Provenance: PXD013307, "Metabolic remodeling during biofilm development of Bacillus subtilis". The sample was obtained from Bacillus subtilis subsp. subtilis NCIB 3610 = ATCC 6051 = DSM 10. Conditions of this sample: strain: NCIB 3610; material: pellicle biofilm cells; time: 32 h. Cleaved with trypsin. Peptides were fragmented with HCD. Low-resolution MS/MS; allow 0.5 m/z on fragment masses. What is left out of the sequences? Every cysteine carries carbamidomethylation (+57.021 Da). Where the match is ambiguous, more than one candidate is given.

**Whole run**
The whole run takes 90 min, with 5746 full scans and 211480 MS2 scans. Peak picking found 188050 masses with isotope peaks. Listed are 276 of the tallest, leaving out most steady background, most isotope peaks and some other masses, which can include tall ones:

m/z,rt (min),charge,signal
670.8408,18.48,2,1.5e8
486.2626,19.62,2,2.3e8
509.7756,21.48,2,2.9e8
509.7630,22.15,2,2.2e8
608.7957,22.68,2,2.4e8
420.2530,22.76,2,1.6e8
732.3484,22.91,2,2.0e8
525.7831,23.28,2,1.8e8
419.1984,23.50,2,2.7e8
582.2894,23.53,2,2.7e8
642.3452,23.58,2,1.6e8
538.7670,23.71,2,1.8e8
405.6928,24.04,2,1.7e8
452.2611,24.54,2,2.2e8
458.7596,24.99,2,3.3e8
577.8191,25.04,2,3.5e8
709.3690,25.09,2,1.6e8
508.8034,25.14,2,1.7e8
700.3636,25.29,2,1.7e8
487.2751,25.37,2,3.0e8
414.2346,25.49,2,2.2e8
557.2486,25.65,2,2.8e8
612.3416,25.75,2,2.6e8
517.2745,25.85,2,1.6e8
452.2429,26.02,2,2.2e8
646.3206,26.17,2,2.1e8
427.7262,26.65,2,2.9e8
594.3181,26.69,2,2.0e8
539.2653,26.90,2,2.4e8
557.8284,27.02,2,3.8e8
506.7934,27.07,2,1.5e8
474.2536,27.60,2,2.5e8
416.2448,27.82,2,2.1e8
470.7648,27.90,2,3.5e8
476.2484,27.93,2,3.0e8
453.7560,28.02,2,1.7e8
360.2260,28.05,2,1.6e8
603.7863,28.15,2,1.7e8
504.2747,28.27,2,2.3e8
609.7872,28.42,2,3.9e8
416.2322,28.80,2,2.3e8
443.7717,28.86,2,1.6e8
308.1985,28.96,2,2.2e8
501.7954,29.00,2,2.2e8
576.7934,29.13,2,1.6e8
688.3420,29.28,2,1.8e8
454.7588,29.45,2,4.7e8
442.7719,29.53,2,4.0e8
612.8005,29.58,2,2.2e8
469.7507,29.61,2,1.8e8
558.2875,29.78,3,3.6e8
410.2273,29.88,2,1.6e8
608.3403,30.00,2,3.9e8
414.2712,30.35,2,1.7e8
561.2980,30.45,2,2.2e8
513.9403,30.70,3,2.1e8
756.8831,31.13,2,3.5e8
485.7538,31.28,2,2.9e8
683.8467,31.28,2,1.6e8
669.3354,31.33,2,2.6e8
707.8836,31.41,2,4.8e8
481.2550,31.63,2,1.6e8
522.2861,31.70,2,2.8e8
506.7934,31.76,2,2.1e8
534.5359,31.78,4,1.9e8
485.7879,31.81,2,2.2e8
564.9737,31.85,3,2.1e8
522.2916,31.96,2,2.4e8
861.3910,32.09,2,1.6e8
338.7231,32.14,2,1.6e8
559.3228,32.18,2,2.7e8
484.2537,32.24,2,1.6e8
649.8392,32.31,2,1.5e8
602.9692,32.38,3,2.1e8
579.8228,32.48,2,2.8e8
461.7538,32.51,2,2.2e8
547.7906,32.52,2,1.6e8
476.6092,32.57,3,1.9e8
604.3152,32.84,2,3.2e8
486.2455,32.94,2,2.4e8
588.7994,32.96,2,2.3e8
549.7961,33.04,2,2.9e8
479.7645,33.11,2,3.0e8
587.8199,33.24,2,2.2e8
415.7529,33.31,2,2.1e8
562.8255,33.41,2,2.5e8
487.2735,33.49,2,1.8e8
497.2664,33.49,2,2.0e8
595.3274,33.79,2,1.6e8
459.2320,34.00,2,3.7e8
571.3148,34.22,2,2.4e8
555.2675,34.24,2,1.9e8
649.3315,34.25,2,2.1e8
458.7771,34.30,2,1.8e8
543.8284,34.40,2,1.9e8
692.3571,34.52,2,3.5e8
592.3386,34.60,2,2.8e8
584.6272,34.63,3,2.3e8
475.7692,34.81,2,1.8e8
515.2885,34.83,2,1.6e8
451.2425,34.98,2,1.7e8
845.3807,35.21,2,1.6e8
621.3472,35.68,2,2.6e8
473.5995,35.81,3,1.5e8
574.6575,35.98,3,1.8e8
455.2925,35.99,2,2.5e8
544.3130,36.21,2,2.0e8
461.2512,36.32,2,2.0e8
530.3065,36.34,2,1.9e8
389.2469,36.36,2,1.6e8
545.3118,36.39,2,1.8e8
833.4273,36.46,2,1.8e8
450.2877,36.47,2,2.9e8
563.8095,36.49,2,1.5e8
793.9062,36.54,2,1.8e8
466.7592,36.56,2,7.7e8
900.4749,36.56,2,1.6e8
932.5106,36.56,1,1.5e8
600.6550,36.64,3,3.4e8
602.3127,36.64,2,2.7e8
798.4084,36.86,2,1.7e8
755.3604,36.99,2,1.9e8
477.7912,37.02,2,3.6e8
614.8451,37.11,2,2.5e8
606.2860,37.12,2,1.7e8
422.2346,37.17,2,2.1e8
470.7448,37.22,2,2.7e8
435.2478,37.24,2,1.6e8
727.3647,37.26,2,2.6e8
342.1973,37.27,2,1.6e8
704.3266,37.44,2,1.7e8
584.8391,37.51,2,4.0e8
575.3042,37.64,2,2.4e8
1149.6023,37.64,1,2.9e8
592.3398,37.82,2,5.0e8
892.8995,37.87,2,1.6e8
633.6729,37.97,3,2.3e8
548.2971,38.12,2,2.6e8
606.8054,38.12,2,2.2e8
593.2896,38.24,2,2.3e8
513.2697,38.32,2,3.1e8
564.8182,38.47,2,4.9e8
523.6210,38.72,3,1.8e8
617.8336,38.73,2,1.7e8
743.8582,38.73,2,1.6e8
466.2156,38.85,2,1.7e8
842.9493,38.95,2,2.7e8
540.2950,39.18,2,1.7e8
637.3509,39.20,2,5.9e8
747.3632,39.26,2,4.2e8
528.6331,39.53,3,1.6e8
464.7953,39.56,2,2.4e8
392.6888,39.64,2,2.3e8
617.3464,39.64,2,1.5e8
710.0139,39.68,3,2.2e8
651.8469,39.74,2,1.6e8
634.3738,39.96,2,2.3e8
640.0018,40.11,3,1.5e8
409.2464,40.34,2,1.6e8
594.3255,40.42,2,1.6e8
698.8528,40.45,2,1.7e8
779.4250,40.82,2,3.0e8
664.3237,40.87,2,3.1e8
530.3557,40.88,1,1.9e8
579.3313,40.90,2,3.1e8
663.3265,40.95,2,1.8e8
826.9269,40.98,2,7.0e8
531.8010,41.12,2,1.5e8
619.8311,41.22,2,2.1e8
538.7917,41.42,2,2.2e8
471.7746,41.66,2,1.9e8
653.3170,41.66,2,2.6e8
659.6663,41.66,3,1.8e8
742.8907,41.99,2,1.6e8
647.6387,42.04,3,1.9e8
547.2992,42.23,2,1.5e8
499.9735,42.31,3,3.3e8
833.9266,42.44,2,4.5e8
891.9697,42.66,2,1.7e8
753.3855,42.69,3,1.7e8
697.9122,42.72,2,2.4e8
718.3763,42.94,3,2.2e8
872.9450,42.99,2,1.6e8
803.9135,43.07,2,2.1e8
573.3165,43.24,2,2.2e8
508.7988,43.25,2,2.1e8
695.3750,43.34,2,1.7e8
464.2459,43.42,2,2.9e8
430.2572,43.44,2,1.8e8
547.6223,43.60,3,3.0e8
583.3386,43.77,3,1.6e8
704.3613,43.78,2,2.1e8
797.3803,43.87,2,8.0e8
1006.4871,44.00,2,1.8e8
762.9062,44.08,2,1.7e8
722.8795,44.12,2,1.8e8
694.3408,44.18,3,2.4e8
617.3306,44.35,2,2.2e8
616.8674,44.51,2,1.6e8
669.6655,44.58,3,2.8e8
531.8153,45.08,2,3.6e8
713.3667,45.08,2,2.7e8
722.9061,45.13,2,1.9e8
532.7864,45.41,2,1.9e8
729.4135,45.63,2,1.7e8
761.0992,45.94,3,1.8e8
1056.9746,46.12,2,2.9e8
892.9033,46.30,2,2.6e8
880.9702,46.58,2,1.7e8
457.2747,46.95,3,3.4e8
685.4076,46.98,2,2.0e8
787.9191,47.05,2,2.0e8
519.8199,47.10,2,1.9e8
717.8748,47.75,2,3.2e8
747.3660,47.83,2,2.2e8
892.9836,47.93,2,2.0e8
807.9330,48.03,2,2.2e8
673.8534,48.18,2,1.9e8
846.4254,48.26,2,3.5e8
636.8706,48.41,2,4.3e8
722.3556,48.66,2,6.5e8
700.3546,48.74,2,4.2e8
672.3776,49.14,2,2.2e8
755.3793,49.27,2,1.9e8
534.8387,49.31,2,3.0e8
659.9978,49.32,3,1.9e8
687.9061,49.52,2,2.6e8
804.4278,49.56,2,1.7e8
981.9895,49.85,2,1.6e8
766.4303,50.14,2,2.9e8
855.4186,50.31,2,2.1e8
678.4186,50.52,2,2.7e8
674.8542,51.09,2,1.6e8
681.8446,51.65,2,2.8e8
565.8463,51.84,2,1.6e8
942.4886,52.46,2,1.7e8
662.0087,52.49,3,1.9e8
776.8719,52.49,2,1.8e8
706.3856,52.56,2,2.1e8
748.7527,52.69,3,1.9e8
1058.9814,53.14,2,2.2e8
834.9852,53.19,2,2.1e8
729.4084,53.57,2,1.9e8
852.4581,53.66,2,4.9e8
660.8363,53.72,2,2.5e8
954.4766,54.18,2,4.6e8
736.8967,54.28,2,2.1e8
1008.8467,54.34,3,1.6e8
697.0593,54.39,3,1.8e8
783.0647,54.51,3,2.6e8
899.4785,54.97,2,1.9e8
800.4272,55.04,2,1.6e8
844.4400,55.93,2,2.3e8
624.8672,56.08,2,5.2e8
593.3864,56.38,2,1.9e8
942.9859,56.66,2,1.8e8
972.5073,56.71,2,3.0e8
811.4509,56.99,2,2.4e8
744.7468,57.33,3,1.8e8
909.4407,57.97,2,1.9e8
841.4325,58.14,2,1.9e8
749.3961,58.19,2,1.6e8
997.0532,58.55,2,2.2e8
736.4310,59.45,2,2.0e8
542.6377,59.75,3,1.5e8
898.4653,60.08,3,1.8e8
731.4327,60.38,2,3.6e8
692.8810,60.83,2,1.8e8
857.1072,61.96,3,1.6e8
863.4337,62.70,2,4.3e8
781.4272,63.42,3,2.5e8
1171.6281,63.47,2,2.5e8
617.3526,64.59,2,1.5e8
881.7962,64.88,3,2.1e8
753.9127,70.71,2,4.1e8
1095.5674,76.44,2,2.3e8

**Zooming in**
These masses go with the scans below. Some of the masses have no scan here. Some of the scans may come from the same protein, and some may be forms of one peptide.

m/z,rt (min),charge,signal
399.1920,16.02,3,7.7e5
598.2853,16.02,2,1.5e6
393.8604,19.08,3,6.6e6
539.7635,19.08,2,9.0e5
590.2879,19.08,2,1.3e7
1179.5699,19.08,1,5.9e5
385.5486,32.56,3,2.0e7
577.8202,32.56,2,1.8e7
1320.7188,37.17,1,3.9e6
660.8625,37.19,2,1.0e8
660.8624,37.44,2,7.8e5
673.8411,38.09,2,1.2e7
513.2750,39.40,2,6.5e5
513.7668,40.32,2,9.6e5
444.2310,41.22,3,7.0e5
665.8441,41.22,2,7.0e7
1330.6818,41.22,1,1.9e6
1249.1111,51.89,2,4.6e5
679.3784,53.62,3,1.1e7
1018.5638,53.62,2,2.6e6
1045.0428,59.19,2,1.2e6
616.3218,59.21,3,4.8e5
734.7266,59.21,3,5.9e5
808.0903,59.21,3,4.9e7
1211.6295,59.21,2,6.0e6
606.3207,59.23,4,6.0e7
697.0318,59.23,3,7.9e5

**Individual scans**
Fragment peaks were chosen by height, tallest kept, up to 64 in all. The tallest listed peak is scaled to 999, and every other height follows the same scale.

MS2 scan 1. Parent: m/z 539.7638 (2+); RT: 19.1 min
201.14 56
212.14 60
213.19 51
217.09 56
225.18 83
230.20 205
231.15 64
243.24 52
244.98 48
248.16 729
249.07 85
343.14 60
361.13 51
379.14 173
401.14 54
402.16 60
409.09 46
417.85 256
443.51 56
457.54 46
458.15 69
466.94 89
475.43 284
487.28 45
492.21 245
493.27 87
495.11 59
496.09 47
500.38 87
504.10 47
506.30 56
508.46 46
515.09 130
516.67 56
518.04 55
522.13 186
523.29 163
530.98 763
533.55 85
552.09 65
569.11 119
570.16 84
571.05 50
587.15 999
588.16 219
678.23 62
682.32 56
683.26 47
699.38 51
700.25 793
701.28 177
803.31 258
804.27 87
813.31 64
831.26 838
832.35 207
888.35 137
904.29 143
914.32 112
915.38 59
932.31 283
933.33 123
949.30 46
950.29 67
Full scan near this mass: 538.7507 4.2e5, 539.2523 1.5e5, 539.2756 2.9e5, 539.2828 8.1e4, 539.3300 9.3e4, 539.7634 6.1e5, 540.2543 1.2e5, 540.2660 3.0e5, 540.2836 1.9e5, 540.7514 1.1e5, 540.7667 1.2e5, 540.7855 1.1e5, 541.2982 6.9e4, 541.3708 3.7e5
Assigned peaks: 587.15 = b(5), 831.26 = b(7), 700.25 = b(6), 530.98 = prec-18(2+), 248.16 = y(2), 475.43 = y(8)(2+), 932.31 = b(8), 803.31 = a(7), 417.85 = y(7)(2+), 492.21 = y(4), 588.16 = b(5) 13C, 832.35 = b(7) 13C, 701.28 = b(6) 13C, 379.14 = y(3), 933.33 = b(8) 13C, 569.11 = b(5)-18, 914.32 = b(8)-18, 493.27 = y(4) 13C, 813.31 = b(7)-18, 678.23 = y(6), 682.32 = b(6)-18, 217.09 = a(2), 401.14 = b(3), 361.13 = y(3)-18, 244.98 = b(2)
Matches:
1) EDRADIMTK (high)
Source protein: 3-oxo-glucose-6-phosphate:glutamate aminotransferase (ntdA, O07566)

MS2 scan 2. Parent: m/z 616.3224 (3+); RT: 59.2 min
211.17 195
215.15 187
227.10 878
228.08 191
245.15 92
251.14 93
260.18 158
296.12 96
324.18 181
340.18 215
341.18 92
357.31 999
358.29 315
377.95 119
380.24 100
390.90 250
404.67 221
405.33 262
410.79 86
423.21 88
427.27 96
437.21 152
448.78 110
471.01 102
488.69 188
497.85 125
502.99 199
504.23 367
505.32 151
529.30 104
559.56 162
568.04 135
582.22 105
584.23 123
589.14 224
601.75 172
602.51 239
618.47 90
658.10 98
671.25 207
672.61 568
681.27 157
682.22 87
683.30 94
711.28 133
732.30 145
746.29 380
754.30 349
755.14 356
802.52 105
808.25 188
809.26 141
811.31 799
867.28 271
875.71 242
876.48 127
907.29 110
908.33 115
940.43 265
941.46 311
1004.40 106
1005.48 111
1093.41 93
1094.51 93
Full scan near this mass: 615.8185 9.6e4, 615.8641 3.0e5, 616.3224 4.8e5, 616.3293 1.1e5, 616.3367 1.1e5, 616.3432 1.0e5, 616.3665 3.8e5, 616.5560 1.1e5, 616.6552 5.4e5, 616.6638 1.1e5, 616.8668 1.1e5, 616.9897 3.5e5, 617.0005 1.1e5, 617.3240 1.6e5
Assigned peaks: 357.31 = y(3), 227.10 = b(2), 811.31 = y(13)(2+), 672.61 = b(11)(2+), 746.29 = b(12)(2+), 504.23 = y(4), 754.30 = y(6) or y(12)(2+), 358.29 = y(3) 13C, 940.43 = y(7), 875.71 = y(14)(2+), 589.14 = y(9)(2+), 404.67 = b(7)(2+), 340.18 = b(3) or y(3)-17, 671.25 = b(6), 808.25 = b(7), 260.18 = y(2), 505.32 = y(4) 13C, 711.28 = y(11)(2+), 907.29 = b(8), 471.01 = y(7)(2+), 427.27 = b(4), 1093.41 = b(9)
Matches:
1) PELSEDHVWHLFPIK (high)
Source protein: 3-oxo-glucose-6-phosphate:glutamate aminotransferase (ntdA, O07566)

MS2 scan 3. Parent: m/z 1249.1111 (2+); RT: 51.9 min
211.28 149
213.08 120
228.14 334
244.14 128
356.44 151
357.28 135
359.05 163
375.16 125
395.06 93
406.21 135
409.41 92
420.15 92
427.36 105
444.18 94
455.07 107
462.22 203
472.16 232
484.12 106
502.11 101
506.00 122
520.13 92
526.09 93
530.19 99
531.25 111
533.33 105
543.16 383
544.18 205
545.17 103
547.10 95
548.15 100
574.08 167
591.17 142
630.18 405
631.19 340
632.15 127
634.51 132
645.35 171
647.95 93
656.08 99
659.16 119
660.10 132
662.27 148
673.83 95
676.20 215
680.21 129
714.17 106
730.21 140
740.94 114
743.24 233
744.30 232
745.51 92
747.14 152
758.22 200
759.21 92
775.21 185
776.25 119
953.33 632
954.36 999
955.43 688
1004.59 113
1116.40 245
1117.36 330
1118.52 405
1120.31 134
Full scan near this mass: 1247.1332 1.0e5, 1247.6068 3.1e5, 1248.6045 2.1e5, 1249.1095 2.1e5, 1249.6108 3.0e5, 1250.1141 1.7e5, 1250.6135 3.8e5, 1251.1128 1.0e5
Assigned peaks: 953.33 = y(8), 630.18 = y(5), 543.16 = y(4), 228.14 = b(2), 1116.40 = y(9), 743.24 = y(6), 472.16 = b(4), 676.20 = b(6), 758.22 = b(7)-17, 775.21 = b(7), 591.17 = a(5), 406.21 = y(3), 659.16 = b(6)-17, 776.25 = b(7) 13C, 455.07 = b(4)-17, 444.18 = a(4), 526.09 = y(4)-17, 759.21 = b(7)-17 13C
Matches:
1) LNEDFGVQTDVYYPILSHMQK (high)
Source protein: 3-oxo-glucose-6-phosphate:glutamate aminotransferase (ntdA, O07566)

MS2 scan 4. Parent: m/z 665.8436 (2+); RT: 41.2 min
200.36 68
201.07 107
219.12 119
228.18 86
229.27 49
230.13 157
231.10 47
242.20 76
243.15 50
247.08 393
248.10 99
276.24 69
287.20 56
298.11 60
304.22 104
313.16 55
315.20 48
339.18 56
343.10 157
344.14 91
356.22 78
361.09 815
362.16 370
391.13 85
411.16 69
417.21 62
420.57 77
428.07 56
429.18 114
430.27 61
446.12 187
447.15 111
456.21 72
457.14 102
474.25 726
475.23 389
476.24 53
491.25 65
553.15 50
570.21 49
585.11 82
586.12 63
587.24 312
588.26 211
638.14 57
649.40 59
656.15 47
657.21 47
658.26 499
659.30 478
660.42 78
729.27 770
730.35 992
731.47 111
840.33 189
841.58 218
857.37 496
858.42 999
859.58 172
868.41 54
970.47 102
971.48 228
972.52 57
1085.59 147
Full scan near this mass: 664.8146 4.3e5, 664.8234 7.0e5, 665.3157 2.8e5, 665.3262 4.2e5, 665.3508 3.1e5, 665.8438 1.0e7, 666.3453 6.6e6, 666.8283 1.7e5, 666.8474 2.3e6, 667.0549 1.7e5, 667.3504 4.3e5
Assigned peaks: 361.09 = b(3), 729.27 = y(7), 474.25 = y(4) or b(4), 658.26 = y(6), 857.37 = y(8) or b(8), 247.08 = b(2), 587.24 = y(5), 840.33 = b(8)-17 or y(8)-17, 446.12 = a(4), 343.10 = b(3)-18, 219.12 = a(2), 429.18 = y(8)(2+), 304.22 = y(2), 457.14 = b(4)-17, 970.47 = y(9), 585.11 = b(5)-17, 417.21 = y(3), 287.20 = y(2)-17, 570.21 = y(5)-17, 656.15 = b(6)-17
Matches:
1) MDNLQAAIGLER (high)
Source protein: 3-oxo-glucose-6-phosphate:glutamate aminotransferase (ntdA, O07566)

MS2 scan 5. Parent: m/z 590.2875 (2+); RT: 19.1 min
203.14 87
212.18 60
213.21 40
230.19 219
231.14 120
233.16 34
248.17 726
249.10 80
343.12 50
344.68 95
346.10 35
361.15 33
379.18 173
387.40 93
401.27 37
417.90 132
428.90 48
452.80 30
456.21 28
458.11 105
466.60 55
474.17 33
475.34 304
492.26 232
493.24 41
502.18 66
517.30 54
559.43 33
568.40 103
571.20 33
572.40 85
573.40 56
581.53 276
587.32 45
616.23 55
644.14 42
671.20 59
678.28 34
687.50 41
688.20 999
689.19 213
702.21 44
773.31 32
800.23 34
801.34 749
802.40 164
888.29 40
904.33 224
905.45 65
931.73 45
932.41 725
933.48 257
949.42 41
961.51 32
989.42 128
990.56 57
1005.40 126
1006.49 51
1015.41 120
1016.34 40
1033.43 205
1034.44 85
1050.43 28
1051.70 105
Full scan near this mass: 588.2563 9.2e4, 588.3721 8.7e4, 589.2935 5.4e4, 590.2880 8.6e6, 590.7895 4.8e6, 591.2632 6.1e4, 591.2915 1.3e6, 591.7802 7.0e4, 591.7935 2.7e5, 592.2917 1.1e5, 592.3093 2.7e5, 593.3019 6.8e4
Compared with scan 1, the neutral mass is about 101.05 Da heavier. The two peak together, so the shorter may have broken off the longer in the ion source. The peaks in common include that scan's y(2), y(3), y(4), y(6), y(7)(2+) and y(8)(2+). Shifted by that mass: that scan's b(2) to 346.10 (b(3) here), b(3) to 502.18 (b(4) here), b(5) to 688.20 (b(6) here), b(6) to 801.34 (b(7) here), b(7) to 932.41 (b(8) here).
Assigned peaks: 688.20 = b(6), 801.34 = b(7), 248.17 = y(2), 932.41 = b(8), 475.34 = y(8)(2+), 581.53 = prec-18(2+), 933.48 = b(8) 13C, 492.26 = y(4), 230.19 = y(2)-18, 689.19 = b(6) 13C, 1033.43 = b(9), 379.18 = y(3), 802.40 = b(7) 13C, 417.90 = y(7)(2+), 1005.40 = a(9), 1015.41 = b(9)-18, 344.68 = b(6)(2+), 203.14 = a(2), 1034.44 = b(9) 13C, 502.18 = b(4), 671.20 = b(6)-17, 493.24 = y(4) 13C, 949.42 = y(8), 346.10 = b(3), 678.28 = y(6), 361.15 = y(3)-18
Matches:
1) TEDRADIMTK (high)
Source protein: 3-oxo-glucose-6-phosphate:glutamate aminotransferase (ntdA, O07566)

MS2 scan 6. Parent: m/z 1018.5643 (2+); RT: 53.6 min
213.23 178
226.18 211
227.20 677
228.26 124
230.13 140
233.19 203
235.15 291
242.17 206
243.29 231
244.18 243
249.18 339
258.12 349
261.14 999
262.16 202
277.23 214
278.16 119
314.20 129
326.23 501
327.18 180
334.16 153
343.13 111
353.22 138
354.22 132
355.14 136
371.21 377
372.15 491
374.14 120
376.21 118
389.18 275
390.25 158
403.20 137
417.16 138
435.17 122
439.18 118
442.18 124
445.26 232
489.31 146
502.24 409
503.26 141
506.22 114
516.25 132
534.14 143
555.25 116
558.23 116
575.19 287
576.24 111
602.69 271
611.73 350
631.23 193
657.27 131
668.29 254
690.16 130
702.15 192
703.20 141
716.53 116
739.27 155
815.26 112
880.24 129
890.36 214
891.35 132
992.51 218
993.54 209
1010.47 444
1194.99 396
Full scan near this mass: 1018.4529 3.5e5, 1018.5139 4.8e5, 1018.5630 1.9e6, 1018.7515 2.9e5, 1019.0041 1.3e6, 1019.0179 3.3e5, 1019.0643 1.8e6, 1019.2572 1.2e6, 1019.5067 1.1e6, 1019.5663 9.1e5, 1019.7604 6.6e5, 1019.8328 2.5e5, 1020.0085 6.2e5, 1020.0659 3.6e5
Assigned peaks: 261.14 = y(2) or b(2), 372.15 = y(3)-17, 1010.47 = prec-17(2+), 502.24 = y(4), 371.21 = y(3)-18, 389.18 = y(3), 445.26 = b(4), 992.51 = b(8), 233.19 = a(2), 631.23 = y(5), 503.26 = y(4) 13C, 417.16 = a(4), 374.14 = b(3), 716.53 = b(6)
Matches:
1) LFLADRYITQLAELQNK (high)
Source protein: 3-oxo-glucose-6-phosphate:glutamate aminotransferase (ntdA, O07566)

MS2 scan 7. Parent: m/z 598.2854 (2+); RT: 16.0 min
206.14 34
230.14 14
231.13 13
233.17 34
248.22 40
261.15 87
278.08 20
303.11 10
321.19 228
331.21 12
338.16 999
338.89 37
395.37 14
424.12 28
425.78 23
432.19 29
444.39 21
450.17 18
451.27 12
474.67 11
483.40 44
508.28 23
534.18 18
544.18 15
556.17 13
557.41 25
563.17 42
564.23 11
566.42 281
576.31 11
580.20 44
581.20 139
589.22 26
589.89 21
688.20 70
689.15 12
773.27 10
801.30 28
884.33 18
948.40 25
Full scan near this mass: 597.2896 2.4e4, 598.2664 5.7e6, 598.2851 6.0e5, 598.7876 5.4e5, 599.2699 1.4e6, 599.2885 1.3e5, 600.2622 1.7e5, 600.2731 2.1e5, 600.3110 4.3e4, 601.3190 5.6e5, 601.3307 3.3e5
Against scan 5, this peptide measures about 16.00 Da heavier. Recurring here: scan 5's b(6), b(7) and y(2). Shifted by that mass, divided by the ion's charge: that scan's y(4) to 508.28, y(7)(2+) to 425.78, y(8)(2+) to 483.40.
Assigned peaks: 688.20 = b(6), 483.40 = y(8)(2+), 248.22 = y(2), 801.30 = b(7), 589.22 = prec-18(2+), 508.28 = y(4), 425.78 = y(7)(2+), 689.15 = b(6) 13C
Matches:
1) TEDRADIM(ox)TK (fairly high)
Source protein: 3-oxo-glucose-6-phosphate:glutamate aminotransferase (ntdA, O07566)

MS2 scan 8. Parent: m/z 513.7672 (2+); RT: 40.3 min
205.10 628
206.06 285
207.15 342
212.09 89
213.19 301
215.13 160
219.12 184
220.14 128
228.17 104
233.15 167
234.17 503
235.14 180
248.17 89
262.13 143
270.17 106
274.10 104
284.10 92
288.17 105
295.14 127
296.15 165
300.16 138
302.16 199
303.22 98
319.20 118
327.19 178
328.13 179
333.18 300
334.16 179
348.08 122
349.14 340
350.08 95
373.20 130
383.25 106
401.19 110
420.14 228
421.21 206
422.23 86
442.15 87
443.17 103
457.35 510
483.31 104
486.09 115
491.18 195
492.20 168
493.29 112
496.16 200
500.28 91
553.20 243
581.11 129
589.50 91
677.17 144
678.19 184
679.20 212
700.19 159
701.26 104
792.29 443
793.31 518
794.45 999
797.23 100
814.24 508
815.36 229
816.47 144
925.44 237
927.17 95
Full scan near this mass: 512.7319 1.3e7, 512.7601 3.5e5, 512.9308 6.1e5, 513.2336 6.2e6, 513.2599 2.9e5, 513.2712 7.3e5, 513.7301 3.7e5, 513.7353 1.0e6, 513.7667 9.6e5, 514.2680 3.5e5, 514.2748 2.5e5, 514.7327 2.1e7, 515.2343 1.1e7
Assigned peaks: 793.31 = b(7), 814.24 = y(7), 234.17 = y(2), 349.14 = y(3), 213.19 = b(2), 553.20 = y(5), 815.36 = y(7) 13C, 496.16 = y(4), 327.19 = b(3), 700.19 = y(6), 350.08 = y(3) 13C
Matches:
1) VINFGFN(deam)SK (high)
Source protein: 3-oxo-glucose-6-phosphate:glutamate aminotransferase (ntdA, O07566)

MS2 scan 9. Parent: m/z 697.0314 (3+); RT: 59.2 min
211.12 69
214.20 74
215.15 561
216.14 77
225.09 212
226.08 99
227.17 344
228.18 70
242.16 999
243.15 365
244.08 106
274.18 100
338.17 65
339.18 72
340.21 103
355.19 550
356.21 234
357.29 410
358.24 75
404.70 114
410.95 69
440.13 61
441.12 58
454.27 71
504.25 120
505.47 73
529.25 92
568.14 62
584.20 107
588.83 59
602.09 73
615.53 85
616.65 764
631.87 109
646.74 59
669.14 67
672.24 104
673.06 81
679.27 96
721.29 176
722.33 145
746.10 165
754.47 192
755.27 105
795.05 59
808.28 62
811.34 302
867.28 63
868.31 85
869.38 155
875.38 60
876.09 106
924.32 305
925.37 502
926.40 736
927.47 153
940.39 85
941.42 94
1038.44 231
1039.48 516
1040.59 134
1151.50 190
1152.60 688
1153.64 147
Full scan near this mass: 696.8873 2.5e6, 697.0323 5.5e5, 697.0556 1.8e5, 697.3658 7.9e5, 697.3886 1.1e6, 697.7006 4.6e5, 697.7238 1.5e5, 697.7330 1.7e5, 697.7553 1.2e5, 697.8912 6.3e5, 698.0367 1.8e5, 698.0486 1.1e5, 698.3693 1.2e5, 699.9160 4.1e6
Compared with scan 2, this peptide measures about 242.13 Da heavier. The two peak together, so the shorter may have broken off the longer in the ion source. Recurring here: scan 2's y(3), y(4), y(7), y(9)(2+), y(13)(2+) and y(14)(2+).
Assigned peaks: 242.16 = y(2)-18, 616.65 = y(15)(3+), 215.15 = a(2), 1039.48 = y(8), 357.29 = y(3), 924.32 = y(15)(2+), 811.34 = y(13)(2+), 225.09 = b(2)-18, 754.47 = y(6) or y(12)(2+), 1040.59 = y(8) 13C, 504.25 = y(4), 584.20 = y(14)(3+), 340.21 = b(3), 940.39 = y(7), 358.24 = y(3) 13C, 339.18 = y(3)-18, 875.38 = y(14)(2+), 646.74 = y(10)(2+), 588.83 = y(9)(2+)
Matches:
1) ELPELSEDHVWHLFPIK (high)
Source protein: 3-oxo-glucose-6-phosphate:glutamate aminotransferase (ntdA, O07566)

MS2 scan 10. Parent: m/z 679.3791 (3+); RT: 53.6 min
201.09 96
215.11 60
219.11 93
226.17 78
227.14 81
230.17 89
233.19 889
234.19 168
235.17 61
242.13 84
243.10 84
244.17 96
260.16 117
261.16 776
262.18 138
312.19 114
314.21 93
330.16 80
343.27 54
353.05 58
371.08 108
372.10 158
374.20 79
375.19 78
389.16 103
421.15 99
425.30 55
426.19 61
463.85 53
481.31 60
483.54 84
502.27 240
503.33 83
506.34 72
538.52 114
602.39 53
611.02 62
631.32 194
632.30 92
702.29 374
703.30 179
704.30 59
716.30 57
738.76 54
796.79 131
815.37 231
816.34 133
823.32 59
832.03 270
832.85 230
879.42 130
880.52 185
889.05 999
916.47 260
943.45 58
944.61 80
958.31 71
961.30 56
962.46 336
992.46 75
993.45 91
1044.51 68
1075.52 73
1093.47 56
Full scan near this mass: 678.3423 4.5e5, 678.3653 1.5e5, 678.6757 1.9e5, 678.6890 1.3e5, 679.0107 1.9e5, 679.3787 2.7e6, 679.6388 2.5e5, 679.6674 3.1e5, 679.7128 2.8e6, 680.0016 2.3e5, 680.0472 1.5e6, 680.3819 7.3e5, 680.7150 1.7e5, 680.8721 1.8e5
The same neutral mass as scan 6, at another charge and at about the same time. The peaks in common include that scan's b(3), b(6), b(8), y(3), y(4) and y(5).
Assigned peaks: 233.19 = a(2), 261.16 = y(2) or b(2), 702.29 = y(6), 962.46 = y(16)(2+), 832.03 = y(14)(2+), 502.27 = y(4), 815.37 = y(7), 631.32 = y(5), 816.34 = y(7) 13C, 796.79 = y(13)(2+), 879.42 = b(7), 371.08 = y(3)-18, 389.16 = y(3), 632.30 = y(5) 13C, 503.33 = y(4) 13C, 374.20 = b(3), 992.46 = b(8), 1075.52 = b(9)-18, 1044.51 = y(9), 943.45 = y(8), 716.30 = b(6), 1093.47 = b(9), 738.76 = y(12)(2+), 602.39 = b(10)-18(2+)
Matches:
1) LFLADRYITQLAELQNK (high)
Source protein: 3-oxo-glucose-6-phosphate:glutamate aminotransferase (ntdA, O07566)

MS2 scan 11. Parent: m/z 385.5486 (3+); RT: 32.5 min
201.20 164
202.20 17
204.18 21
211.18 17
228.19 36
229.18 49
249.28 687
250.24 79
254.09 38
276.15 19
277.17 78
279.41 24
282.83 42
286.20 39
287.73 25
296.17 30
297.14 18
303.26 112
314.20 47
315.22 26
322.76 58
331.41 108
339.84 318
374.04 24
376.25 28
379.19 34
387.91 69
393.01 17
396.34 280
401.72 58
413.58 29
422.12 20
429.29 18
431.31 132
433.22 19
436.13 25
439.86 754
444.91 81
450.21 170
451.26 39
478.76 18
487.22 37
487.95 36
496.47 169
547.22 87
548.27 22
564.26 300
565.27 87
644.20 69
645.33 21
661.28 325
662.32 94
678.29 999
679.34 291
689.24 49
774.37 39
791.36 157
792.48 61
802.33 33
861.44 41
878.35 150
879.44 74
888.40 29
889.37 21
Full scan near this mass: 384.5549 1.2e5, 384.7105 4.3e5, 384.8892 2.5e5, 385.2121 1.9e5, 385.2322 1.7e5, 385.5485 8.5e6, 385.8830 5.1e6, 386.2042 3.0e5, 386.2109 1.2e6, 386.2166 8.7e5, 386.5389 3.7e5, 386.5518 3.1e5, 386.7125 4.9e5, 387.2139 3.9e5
Assigned peaks: 678.29 = y(5), 439.86 = y(7)(2+), 661.28 = y(5)-17, 339.84 = y(5)(2+), 564.26 = y(4), 679.34 = y(5) 13C, 396.34 = y(6)(2+), 450.21 = y(3), 496.47 = y(8)(2+), 791.36 = y(6), 878.35 = y(7), 303.26 = y(2), 331.41 = y(8)(3+) or y(5)-17(2+), 662.32 = y(5)-17 13C, 547.22 = y(4)-17, 565.27 = y(4) 13C, 277.17 = b(2), 879.44 = y(7) 13C, 792.48 = y(6) 13C, 282.83 = y(4)(2+), 861.44 = y(7)-17, 451.26 = y(3) 13C, 774.37 = y(6)-17, 296.17 = b(5)(2+), 548.27 = y(4)-17 13C
Matches:
1) YLSLNNFKR (high)
Source protein: 3-oxo-glucose-6-phosphate:glutamate aminotransferase (ntdA, O07566)

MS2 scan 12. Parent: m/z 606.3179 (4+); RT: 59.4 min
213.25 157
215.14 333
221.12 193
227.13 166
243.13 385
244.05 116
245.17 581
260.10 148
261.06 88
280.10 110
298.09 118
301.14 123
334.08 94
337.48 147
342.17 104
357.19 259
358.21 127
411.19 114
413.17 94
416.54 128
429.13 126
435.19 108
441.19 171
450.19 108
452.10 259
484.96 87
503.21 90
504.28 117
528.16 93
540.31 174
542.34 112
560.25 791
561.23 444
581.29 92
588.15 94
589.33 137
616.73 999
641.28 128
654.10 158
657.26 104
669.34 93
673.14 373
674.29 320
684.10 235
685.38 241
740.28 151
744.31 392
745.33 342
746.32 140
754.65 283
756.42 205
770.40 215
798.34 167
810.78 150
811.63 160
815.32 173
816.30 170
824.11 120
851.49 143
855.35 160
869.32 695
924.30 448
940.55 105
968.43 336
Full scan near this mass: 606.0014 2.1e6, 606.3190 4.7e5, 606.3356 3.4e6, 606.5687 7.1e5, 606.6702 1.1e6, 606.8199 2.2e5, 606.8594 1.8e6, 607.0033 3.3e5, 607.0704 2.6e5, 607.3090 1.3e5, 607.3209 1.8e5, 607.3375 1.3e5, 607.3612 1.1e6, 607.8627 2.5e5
Relative to scan 9, the neutral mass is about 333.17 Da heavier. The two peak together, so the shorter may have broken off the longer in the ion source. The peaks in common include scan 9's y(3), y(4), y(7), y(15)(2+) and y(15)(3+). Shifted by that mass: that scan's b(3) to 673.14 (b(6) here).
Assigned peaks: 616.73 = y(15)(3+), 924.30 = y(15)(2+), 673.14 = b(6), 754.65 = y(12)(2+) or y(6), 357.19 = y(3), 221.12 = b(2), 260.10 = y(2), 504.28 = y(4), 940.55 = y(7), 334.08 = b(3)
Matches:
1) GYIELPELSEDHVWHLFPIK (high)
Source protein: 3-oxo-glucose-6-phosphate:glutamate aminotransferase (ntdA, O07566)

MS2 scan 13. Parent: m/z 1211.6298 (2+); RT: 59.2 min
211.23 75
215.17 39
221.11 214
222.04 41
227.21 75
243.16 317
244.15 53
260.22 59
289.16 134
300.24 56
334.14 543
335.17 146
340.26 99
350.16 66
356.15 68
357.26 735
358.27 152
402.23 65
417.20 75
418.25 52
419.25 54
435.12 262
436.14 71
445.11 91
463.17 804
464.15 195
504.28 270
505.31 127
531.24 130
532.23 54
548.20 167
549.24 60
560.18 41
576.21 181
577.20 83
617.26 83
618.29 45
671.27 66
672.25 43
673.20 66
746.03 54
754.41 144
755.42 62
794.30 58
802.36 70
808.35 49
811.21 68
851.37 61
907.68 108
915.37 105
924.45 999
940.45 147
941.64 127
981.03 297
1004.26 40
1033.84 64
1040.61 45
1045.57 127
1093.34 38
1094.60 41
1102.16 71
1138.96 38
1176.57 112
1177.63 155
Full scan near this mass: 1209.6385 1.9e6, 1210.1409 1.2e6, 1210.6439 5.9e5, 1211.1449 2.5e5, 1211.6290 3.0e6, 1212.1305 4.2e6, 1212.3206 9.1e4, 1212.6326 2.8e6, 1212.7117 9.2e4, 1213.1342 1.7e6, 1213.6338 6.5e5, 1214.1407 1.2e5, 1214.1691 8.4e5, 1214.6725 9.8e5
Same neutral mass as scan 12, in a different charge state and at about the same time. The peaks in common include scan 12's b(2), b(3), b(6), y(2), y(3), y(4), y(7) and y(15)(2+).
Assigned peaks: 924.45 = y(15)(2+), 463.17 = b(4), 357.26 = y(3), 334.14 = b(3), 243.16 = y(2)-17, 504.28 = y(4), 435.12 = a(4), 221.11 = b(2), 464.15 = b(4) 13C, 576.21 = b(5), 548.20 = a(5), 358.27 = y(3) 13C, 940.45 = y(7), 754.41 = y(6), 1176.57 = y(9), 915.37 = b(8), 340.26 = y(3)-17, 445.11 = b(4)-18, 577.20 = b(5) 13C, 617.26 = y(5), 802.36 = b(7), 673.20 = b(6), 755.42 = y(6) 13C, 260.22 = y(2), 618.29 = y(5) 13C
Matches:
1) GYIELPELSEDHVWHLFPIK (high)
Source protein: 3-oxo-glucose-6-phosphate:glutamate aminotransferase (ntdA, O07566)

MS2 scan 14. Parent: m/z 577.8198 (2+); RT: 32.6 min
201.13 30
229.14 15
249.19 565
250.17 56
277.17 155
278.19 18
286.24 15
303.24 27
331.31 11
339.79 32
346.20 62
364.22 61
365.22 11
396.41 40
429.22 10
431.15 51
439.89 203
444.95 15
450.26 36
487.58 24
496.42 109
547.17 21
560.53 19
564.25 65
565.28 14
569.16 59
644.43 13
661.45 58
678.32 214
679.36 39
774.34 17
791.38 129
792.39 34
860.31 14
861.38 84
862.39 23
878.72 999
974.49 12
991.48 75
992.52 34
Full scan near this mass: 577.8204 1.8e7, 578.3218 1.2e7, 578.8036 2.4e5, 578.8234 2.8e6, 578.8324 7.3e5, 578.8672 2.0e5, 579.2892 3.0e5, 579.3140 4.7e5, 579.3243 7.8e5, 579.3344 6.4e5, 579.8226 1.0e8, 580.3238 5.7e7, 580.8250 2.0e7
Same neutral mass as scan 11, in a different charge state and at about the same time. Shared peaks include that scan's y(3), y(4), y(5), y(5)(2+), y(6), y(6)(2+), y(7)(2+) and y(8)(2+).
Assigned peaks: 249.19 = a(2), 678.32 = y(5), 439.89 = y(7)(2+), 277.17 = b(2), 791.38 = y(6), 496.42 = y(8)(2+), 861.38 = y(7)-17, 991.48 = y(8), 564.25 = y(4), 346.20 = b(3)-18, 364.22 = b(3), 661.45 = y(5)-17, 396.41 = y(6)(2+), 679.36 = y(5) 13C, 450.26 = y(3), 792.39 = y(6) 13C, 992.52 = y(8) 13C, 339.79 = y(5)(2+), 303.24 = y(2), 862.39 = y(7)-17 13C, 565.28 = y(4) 13C, 365.22 = b(3) 13C
Matches:
1) YLSLNNFKR (high)
Source protein: 3-oxo-glucose-6-phosphate:glutamate aminotransferase (ntdA, O07566)

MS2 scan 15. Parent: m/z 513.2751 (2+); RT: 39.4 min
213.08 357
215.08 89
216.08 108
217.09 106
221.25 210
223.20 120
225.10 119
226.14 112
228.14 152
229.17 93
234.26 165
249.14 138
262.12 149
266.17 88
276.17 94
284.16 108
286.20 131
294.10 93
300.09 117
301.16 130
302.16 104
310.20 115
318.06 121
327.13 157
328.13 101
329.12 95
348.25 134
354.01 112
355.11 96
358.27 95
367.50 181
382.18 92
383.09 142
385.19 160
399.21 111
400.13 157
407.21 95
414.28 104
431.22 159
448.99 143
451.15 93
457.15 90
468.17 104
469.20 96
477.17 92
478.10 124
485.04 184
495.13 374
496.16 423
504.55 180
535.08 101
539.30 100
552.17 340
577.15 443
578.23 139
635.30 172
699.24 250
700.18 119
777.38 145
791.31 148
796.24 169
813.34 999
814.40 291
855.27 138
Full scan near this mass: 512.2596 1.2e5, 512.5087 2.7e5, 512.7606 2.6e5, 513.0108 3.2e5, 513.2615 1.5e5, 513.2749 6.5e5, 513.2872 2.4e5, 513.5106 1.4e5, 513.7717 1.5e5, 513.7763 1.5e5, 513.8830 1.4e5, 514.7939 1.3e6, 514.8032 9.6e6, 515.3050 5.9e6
Assigned peaks: 813.34 = y(7), 495.13 = y(4), 213.08 = b(2), 552.17 = y(5), 814.40 = y(7) 13C, 699.24 = y(6), 327.13 = b(3), 348.25 = y(3), 700.18 = y(6) 13C, 310.20 = b(3)-17, 216.08 = y(2)-18, 477.17 = y(4)-18, 457.15 = b(4)-17
Matches:
1) VINFGFNSK (high)
Source protein: 3-oxo-glucose-6-phosphate:glutamate aminotransferase (ntdA, O07566)

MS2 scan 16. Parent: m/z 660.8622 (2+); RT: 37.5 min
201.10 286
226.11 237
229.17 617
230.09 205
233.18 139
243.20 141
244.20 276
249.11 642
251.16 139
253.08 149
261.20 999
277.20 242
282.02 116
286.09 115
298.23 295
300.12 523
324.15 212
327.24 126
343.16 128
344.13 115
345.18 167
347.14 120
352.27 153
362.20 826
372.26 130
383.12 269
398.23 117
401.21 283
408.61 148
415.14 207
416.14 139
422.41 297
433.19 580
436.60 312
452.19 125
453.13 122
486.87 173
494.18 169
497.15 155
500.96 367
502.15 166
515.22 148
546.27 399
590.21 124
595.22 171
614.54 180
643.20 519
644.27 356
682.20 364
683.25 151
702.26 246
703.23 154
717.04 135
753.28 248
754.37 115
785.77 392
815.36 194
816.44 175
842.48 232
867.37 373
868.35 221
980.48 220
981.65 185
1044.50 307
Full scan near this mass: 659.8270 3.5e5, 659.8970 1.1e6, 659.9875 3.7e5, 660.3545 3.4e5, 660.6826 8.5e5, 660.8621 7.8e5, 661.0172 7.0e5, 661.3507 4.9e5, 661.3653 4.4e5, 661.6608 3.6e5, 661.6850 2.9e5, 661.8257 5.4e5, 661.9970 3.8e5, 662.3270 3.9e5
Relative to scan 10, this peptide measures about 715.41 Da lighter. Recurring here: that scan's y(6), y(7) and y(9). Shifted by that mass: that scan's b(8) to 277.20 (b(2) here).
Assigned peaks: 261.20 = y(2), 249.11 = a(2), 1044.50 = y(9), 244.20 = y(2)-17, 702.26 = y(6), 277.20 = b(2), 815.36 = y(7), 243.20 = y(2)-18, 372.26 = y(3)-17
Matches:
1) YITQLAELQNK (fairly high)
Source protein: 3-oxo-glucose-6-phosphate:glutamate aminotransferase (ntdA, O07566)

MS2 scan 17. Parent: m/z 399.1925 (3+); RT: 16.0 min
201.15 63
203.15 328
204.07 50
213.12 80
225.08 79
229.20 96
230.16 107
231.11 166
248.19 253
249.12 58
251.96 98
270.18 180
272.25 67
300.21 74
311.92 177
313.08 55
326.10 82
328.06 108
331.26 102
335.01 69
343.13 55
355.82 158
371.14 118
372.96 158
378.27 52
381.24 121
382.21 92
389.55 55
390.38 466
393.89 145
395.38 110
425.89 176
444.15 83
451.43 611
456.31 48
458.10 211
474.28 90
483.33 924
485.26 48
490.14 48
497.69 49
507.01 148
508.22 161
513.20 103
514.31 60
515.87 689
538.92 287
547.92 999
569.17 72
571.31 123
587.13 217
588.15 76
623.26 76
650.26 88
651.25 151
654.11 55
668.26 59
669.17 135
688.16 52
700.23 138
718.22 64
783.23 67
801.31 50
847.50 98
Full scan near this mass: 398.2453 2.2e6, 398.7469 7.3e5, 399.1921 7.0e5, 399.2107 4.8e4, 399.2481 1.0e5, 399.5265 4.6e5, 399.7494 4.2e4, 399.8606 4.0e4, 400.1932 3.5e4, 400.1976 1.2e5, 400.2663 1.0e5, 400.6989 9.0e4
The same neutral mass as scan 7, at another charge and at about the same time. The peaks in common include scan 7's b(6), b(7), y(2), y(4), y(7)(2+) and y(8)(2+).
Assigned peaks: 547.92 = y(9)(2+), 483.33 = y(8)(2+), 203.15 = a(2), 248.19 = y(2), 425.89 = y(7)(2+), 231.11 = b(2), 508.22 = y(4), 395.38 = y(3), 328.06 = b(3)-18, 230.16 = y(2)-18, 251.96 = b(4)(2+), 213.12 = b(2)-18, 623.26 = y(5), 378.27 = y(3)-17, 688.16 = b(6), 801.31 = b(7), 485.26 = b(4)-17
Matches:
1) TEDRADIM(ox)TK (high)
Source protein: 3-oxo-glucose-6-phosphate:glutamate aminotransferase (ntdA, O07566)

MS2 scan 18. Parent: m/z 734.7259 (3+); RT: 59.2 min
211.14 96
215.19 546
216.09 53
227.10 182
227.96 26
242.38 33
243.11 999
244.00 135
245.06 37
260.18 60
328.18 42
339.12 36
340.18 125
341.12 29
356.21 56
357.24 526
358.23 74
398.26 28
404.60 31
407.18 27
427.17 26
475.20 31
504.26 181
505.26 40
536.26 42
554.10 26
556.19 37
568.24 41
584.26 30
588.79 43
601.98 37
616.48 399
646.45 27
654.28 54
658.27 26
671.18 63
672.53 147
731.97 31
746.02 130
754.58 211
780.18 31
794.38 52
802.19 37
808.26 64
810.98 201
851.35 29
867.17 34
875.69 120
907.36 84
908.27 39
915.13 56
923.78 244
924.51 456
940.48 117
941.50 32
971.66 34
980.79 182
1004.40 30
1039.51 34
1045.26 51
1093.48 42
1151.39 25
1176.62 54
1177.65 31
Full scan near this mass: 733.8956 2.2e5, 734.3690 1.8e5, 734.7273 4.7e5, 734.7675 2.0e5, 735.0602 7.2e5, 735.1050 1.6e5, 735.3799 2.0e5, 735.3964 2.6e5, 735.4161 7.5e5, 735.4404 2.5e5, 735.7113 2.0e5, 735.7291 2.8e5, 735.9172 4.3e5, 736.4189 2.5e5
Relative to scan 9, this peptide measures about 113.08 Da heavier. The two peak together, so the shorter may have broken off the longer in the ion source. Shared peaks include scan 9's y(4), y(7), y(8), y(9)(2+), y(10)(2+), y(13)(2+), y(14)(2+) and y(15)(3+). Moved by the same mass, divided by the ion's charge: that scan's y(15)(2+) to 980.79 (y(16)(2+) here).
Assigned peaks: 243.11 = b(2), 215.19 = a(2), 357.24 = y(3), 616.48 = y(15)(3+), 923.78 = b(15)(2+) or y(15)(2+), 754.58 = y(12)(2+) or y(6), 810.98 = y(13)(2+), 227.10 = b(4)(2+), 980.79 = y(16)(2+), 504.26 = y(4), 340.18 = y(3)-17, 875.69 = y(14)(2+), 940.48 = y(7), 358.23 = y(3) 13C, 260.18 = y(2), 356.21 = b(3), 1176.62 = y(9), 1045.26 = y(17)(2+), 588.79 = y(9)(2+), 328.18 = a(3), 505.26 = y(4) 13C, 1039.51 = y(8), 941.50 = y(7) 13C, 1177.65 = y(9) 13C, 646.45 = y(10)(2+)
Matches:
1) IELPELSEDHVWHLFPIK (high)
Source protein: 3-oxo-glucose-6-phosphate:glutamate aminotransferase (ntdA, O07566)

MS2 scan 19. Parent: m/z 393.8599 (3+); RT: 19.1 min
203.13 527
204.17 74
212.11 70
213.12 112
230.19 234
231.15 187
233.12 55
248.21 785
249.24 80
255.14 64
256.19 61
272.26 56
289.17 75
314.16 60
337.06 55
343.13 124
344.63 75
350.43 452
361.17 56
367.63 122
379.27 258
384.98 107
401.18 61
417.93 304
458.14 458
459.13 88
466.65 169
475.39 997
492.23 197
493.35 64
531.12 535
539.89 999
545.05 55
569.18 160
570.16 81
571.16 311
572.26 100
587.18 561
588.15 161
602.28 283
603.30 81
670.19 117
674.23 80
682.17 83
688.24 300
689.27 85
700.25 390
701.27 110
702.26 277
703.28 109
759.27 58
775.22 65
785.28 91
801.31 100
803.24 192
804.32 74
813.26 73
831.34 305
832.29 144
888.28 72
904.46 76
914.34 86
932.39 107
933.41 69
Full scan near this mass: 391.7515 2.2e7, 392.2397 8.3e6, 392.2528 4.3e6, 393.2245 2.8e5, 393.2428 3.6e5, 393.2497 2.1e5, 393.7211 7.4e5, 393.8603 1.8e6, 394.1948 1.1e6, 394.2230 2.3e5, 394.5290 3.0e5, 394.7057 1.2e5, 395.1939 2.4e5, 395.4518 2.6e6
Same neutral mass as scan 5, at another charge and at about the same time. The peaks in common include scan 5's b(6)(2+), b(7), b(8), y(2), y(3), y(4), y(7)(2+) and y(8)(2+).
Assigned peaks: 539.89 = y(9)(2+), 475.39 = y(8)(2+), 248.21 = y(2), 203.13 = a(2), 417.93 = y(7)(2+), 688.24 = b(6), 379.27 = y(3), 230.19 = y(2)-18, 492.23 = y(4), 213.12 = b(2)-18, 932.39 = b(8), 801.31 = b(7), 689.27 = b(6) 13C, 344.63 = b(6)(2+), 933.41 = b(8) 13C, 493.35 = y(4) 13C, 401.18 = b(7)(2+), 361.17 = y(3)-18
Matches:
1) TEDRADIMTK (high)
Source protein: 3-oxo-glucose-6-phosphate:glutamate aminotransferase (ntdA, O07566)

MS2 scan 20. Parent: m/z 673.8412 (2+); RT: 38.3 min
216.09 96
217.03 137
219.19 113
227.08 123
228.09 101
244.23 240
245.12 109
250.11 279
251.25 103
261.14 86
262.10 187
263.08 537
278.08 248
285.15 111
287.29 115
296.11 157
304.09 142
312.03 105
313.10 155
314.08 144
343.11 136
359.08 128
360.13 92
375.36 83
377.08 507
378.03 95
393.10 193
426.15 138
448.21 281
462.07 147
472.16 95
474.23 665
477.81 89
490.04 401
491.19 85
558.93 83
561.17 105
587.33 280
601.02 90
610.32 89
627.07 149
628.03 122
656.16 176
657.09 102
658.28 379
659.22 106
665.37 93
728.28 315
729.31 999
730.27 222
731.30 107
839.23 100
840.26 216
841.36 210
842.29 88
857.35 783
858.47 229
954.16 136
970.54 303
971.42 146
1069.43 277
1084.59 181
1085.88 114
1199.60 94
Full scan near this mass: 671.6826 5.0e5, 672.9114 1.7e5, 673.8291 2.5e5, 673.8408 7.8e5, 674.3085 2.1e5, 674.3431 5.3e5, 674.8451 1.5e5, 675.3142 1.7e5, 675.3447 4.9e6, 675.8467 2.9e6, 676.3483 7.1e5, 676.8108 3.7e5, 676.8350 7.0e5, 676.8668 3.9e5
Against scan 4, the neutral mass is about 16.00 Da heavier. The peaks in common include scan 4's y(2), y(5), y(6), y(7) and y(9). Moved by the same mass: scan 4's b(2) to 263.08, b(3) to 377.08.
Assigned peaks: 729.31 = y(7), 857.35 = y(8), 474.23 = y(4), 263.08 = b(2), 377.08 = b(3), 490.04 = b(4), 658.28 = y(6), 970.54 = y(9), 587.33 = y(5), 858.47 = y(8) 13C, 730.27 = y(7) 13C, 1084.59 = y(10), 462.07 = a(4), 971.42 = y(9) 13C, 304.09 = y(2), 359.08 = b(3)-18, 659.22 = y(6) 13C, 378.03 = b(3) 13C, 472.16 = b(4)-18, 1199.60 = y(11), 491.19 = b(4) 13C
Matches:
1) M(ox)DNLQAAIGLER (high)
Source protein: 3-oxo-glucose-6-phosphate:glutamate aminotransferase (ntdA, O07566)

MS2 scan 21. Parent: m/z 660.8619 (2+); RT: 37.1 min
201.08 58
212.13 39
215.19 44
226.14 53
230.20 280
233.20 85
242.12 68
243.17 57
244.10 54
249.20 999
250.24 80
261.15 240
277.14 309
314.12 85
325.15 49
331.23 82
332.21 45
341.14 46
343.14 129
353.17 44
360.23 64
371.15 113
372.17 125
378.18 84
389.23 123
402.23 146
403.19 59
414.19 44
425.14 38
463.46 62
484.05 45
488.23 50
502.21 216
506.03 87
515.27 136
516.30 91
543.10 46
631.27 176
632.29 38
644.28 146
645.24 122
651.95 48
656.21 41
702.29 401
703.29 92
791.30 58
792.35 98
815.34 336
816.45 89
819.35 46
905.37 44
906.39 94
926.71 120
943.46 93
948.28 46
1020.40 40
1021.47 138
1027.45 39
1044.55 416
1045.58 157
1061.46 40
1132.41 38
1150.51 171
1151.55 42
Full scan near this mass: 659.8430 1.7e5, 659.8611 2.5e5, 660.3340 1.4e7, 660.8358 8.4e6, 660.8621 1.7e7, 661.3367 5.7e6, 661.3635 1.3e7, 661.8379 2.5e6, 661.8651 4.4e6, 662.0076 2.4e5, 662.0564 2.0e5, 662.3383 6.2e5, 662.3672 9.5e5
Same precursor as scan 16 and at about the same time. Shared peaks include scan 16's b(2), y(2), y(6), y(7) and y(9).
Assigned peaks: 249.20 = a(2), 1044.55 = y(9), 702.29 = y(6), 815.34 = y(7), 277.14 = b(2), 261.15 = y(2), 502.21 = y(4), 631.27 = y(5), 1045.58 = y(9) 13C, 372.17 = y(3)-17, 389.23 = y(3), 371.15 = y(3)-18, 943.46 = y(8), 703.29 = y(6) 13C, 816.45 = y(7) 13C, 378.18 = b(3), 360.23 = b(3)-18, 488.23 = b(4)-18, 651.95 = prec-18(2+), 819.35 = b(7), 1027.45 = y(9)-17, 632.29 = y(5) 13C
Matches:
1) YITQLAELQNK (high)
Source protein: 3-oxo-glucose-6-phosphate:glutamate aminotransferase (ntdA, O07566)

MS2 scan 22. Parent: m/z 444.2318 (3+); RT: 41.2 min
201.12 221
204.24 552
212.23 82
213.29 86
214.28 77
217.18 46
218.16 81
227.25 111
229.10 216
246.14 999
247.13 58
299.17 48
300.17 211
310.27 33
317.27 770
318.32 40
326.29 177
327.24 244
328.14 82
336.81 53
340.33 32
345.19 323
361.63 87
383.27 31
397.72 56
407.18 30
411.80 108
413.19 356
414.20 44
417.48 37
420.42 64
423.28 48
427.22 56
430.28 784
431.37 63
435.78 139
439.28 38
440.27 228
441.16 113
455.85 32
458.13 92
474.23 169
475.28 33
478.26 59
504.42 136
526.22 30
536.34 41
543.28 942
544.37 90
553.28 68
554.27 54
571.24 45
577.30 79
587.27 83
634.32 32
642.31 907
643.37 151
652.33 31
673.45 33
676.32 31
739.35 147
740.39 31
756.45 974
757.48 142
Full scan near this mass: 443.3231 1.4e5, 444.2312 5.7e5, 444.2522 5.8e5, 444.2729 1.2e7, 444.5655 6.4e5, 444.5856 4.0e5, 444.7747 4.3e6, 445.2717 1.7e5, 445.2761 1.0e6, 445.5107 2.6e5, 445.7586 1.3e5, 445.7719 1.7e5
Assigned peaks: 543.28 = y(10)(2+), 229.10 = b(2)-18, 474.23 = y(4) or b(4), 458.13 = b(9)(2+), 587.27 = y(5), 673.45 = b(6)
Matches:
1) MDNLQAAIGLER (medium)
Source protein: 3-oxo-glucose-6-phosphate:glutamate aminotransferase (ntdA, O07566), if the peptide is right

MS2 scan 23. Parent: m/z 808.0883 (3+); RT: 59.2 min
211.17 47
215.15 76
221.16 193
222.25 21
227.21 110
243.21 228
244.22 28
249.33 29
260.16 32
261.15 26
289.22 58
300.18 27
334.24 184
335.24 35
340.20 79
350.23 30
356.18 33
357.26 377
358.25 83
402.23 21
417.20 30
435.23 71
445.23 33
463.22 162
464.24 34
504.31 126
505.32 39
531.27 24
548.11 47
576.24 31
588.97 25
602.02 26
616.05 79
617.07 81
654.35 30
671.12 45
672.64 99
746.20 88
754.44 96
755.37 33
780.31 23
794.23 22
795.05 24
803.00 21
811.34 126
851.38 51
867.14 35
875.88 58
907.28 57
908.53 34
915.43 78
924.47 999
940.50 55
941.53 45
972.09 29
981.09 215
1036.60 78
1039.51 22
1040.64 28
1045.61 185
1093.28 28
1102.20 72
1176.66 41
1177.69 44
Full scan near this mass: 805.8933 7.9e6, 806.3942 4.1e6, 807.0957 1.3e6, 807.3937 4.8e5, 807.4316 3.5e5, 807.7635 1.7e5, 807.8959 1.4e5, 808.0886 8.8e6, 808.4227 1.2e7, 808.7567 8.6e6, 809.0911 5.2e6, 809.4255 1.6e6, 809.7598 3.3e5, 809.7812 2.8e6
The same neutral mass as scan 12, in a different charge state and at about the same time. Shared peaks include scan 12's b(2), b(3), y(2), y(3), y(4), y(7) and y(15)(2+).
Assigned peaks: 924.47 = y(15)(2+), 357.26 = y(3), 243.21 = y(2)-17, 221.16 = b(2), 334.24 = b(3), 463.22 = b(4), 811.34 = y(13)(2+), 504.31 = y(4), 754.44 = y(6), 358.25 = y(3) 13C, 340.20 = y(3)-17, 915.43 = b(8), 435.23 = a(4), 940.50 = y(7), 1176.66 = y(9), 505.32 = y(4) 13C, 464.24 = b(4) 13C, 755.37 = y(6) 13C, 445.23 = b(4)-18, 260.16 = y(2), 576.24 = b(5)
Matches:
1) GYIELPELSEDHVWHLFPIK (high)
Source protein: 3-oxo-glucose-6-phosphate:glutamate aminotransferase (ntdA, O07566)

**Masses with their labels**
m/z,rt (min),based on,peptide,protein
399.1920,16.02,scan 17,TEDRADIM(ox)TK,ntdA
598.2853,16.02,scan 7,TEDRADIM(ox)TK,ntdA
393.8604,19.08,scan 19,TEDRADIMTK,ntdA
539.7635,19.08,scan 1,EDRADIMTK,ntdA
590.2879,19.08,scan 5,TEDRADIMTK,ntdA
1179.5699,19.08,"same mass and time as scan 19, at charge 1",TEDRADIMTK,ntdA
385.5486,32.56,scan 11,YLSLNNFKR,ntdA
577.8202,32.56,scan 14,YLSLNNFKR,ntdA
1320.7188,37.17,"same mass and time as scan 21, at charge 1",YITQLAELQNK,ntdA
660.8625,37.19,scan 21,YITQLAELQNK,ntdA
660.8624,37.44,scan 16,YITQLAELQNK,ntdA
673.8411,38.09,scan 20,M(ox)DNLQAAIGLER,ntdA
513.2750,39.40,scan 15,VINFGFNSK,ntdA
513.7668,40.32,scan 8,VINFGFN(deam)SK,ntdA
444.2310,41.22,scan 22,MDNLQAAIGLER (uncertain),"ntdA, if the peptide is right"
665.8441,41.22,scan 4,MDNLQAAIGLER,ntdA
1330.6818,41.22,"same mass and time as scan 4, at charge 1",MDNLQAAIGLER,ntdA
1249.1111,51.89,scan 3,LNEDFGVQTDVYYPILSHMQK,ntdA
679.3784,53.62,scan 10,LFLADRYITQLAELQNK,ntdA
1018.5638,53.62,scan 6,LFLADRYITQLAELQNK,ntdA
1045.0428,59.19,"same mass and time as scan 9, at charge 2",ELPELSEDHVWHLFPIK,ntdA
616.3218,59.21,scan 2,PELSEDHVWHLFPIK,ntdA
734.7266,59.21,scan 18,IELPELSEDHVWHLFPIK,ntdA
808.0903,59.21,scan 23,GYIELPELSEDHVWHLFPIK,ntdA
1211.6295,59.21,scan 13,GYIELPELSEDHVWHLFPIK,ntdA
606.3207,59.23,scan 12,GYIELPELSEDHVWHLFPIK,ntdA
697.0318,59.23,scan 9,ELPELSEDHVWHLFPIK,ntdA

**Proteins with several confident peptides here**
- Scans 1, 2, 3, 4, 5, 6, 7, 8, 9, 10, 11, 12, 13, 14, 15, 16, 17, 18, 19, 20, 21 and 23: 12 peptides of 3-oxo-glucose-6-phosphate:glutamate aminotransferase (ntdA, O07566). These scans cover residues 286-306, 309-354 and 357-387 of its 441 residues. Scan 22 may belong here too.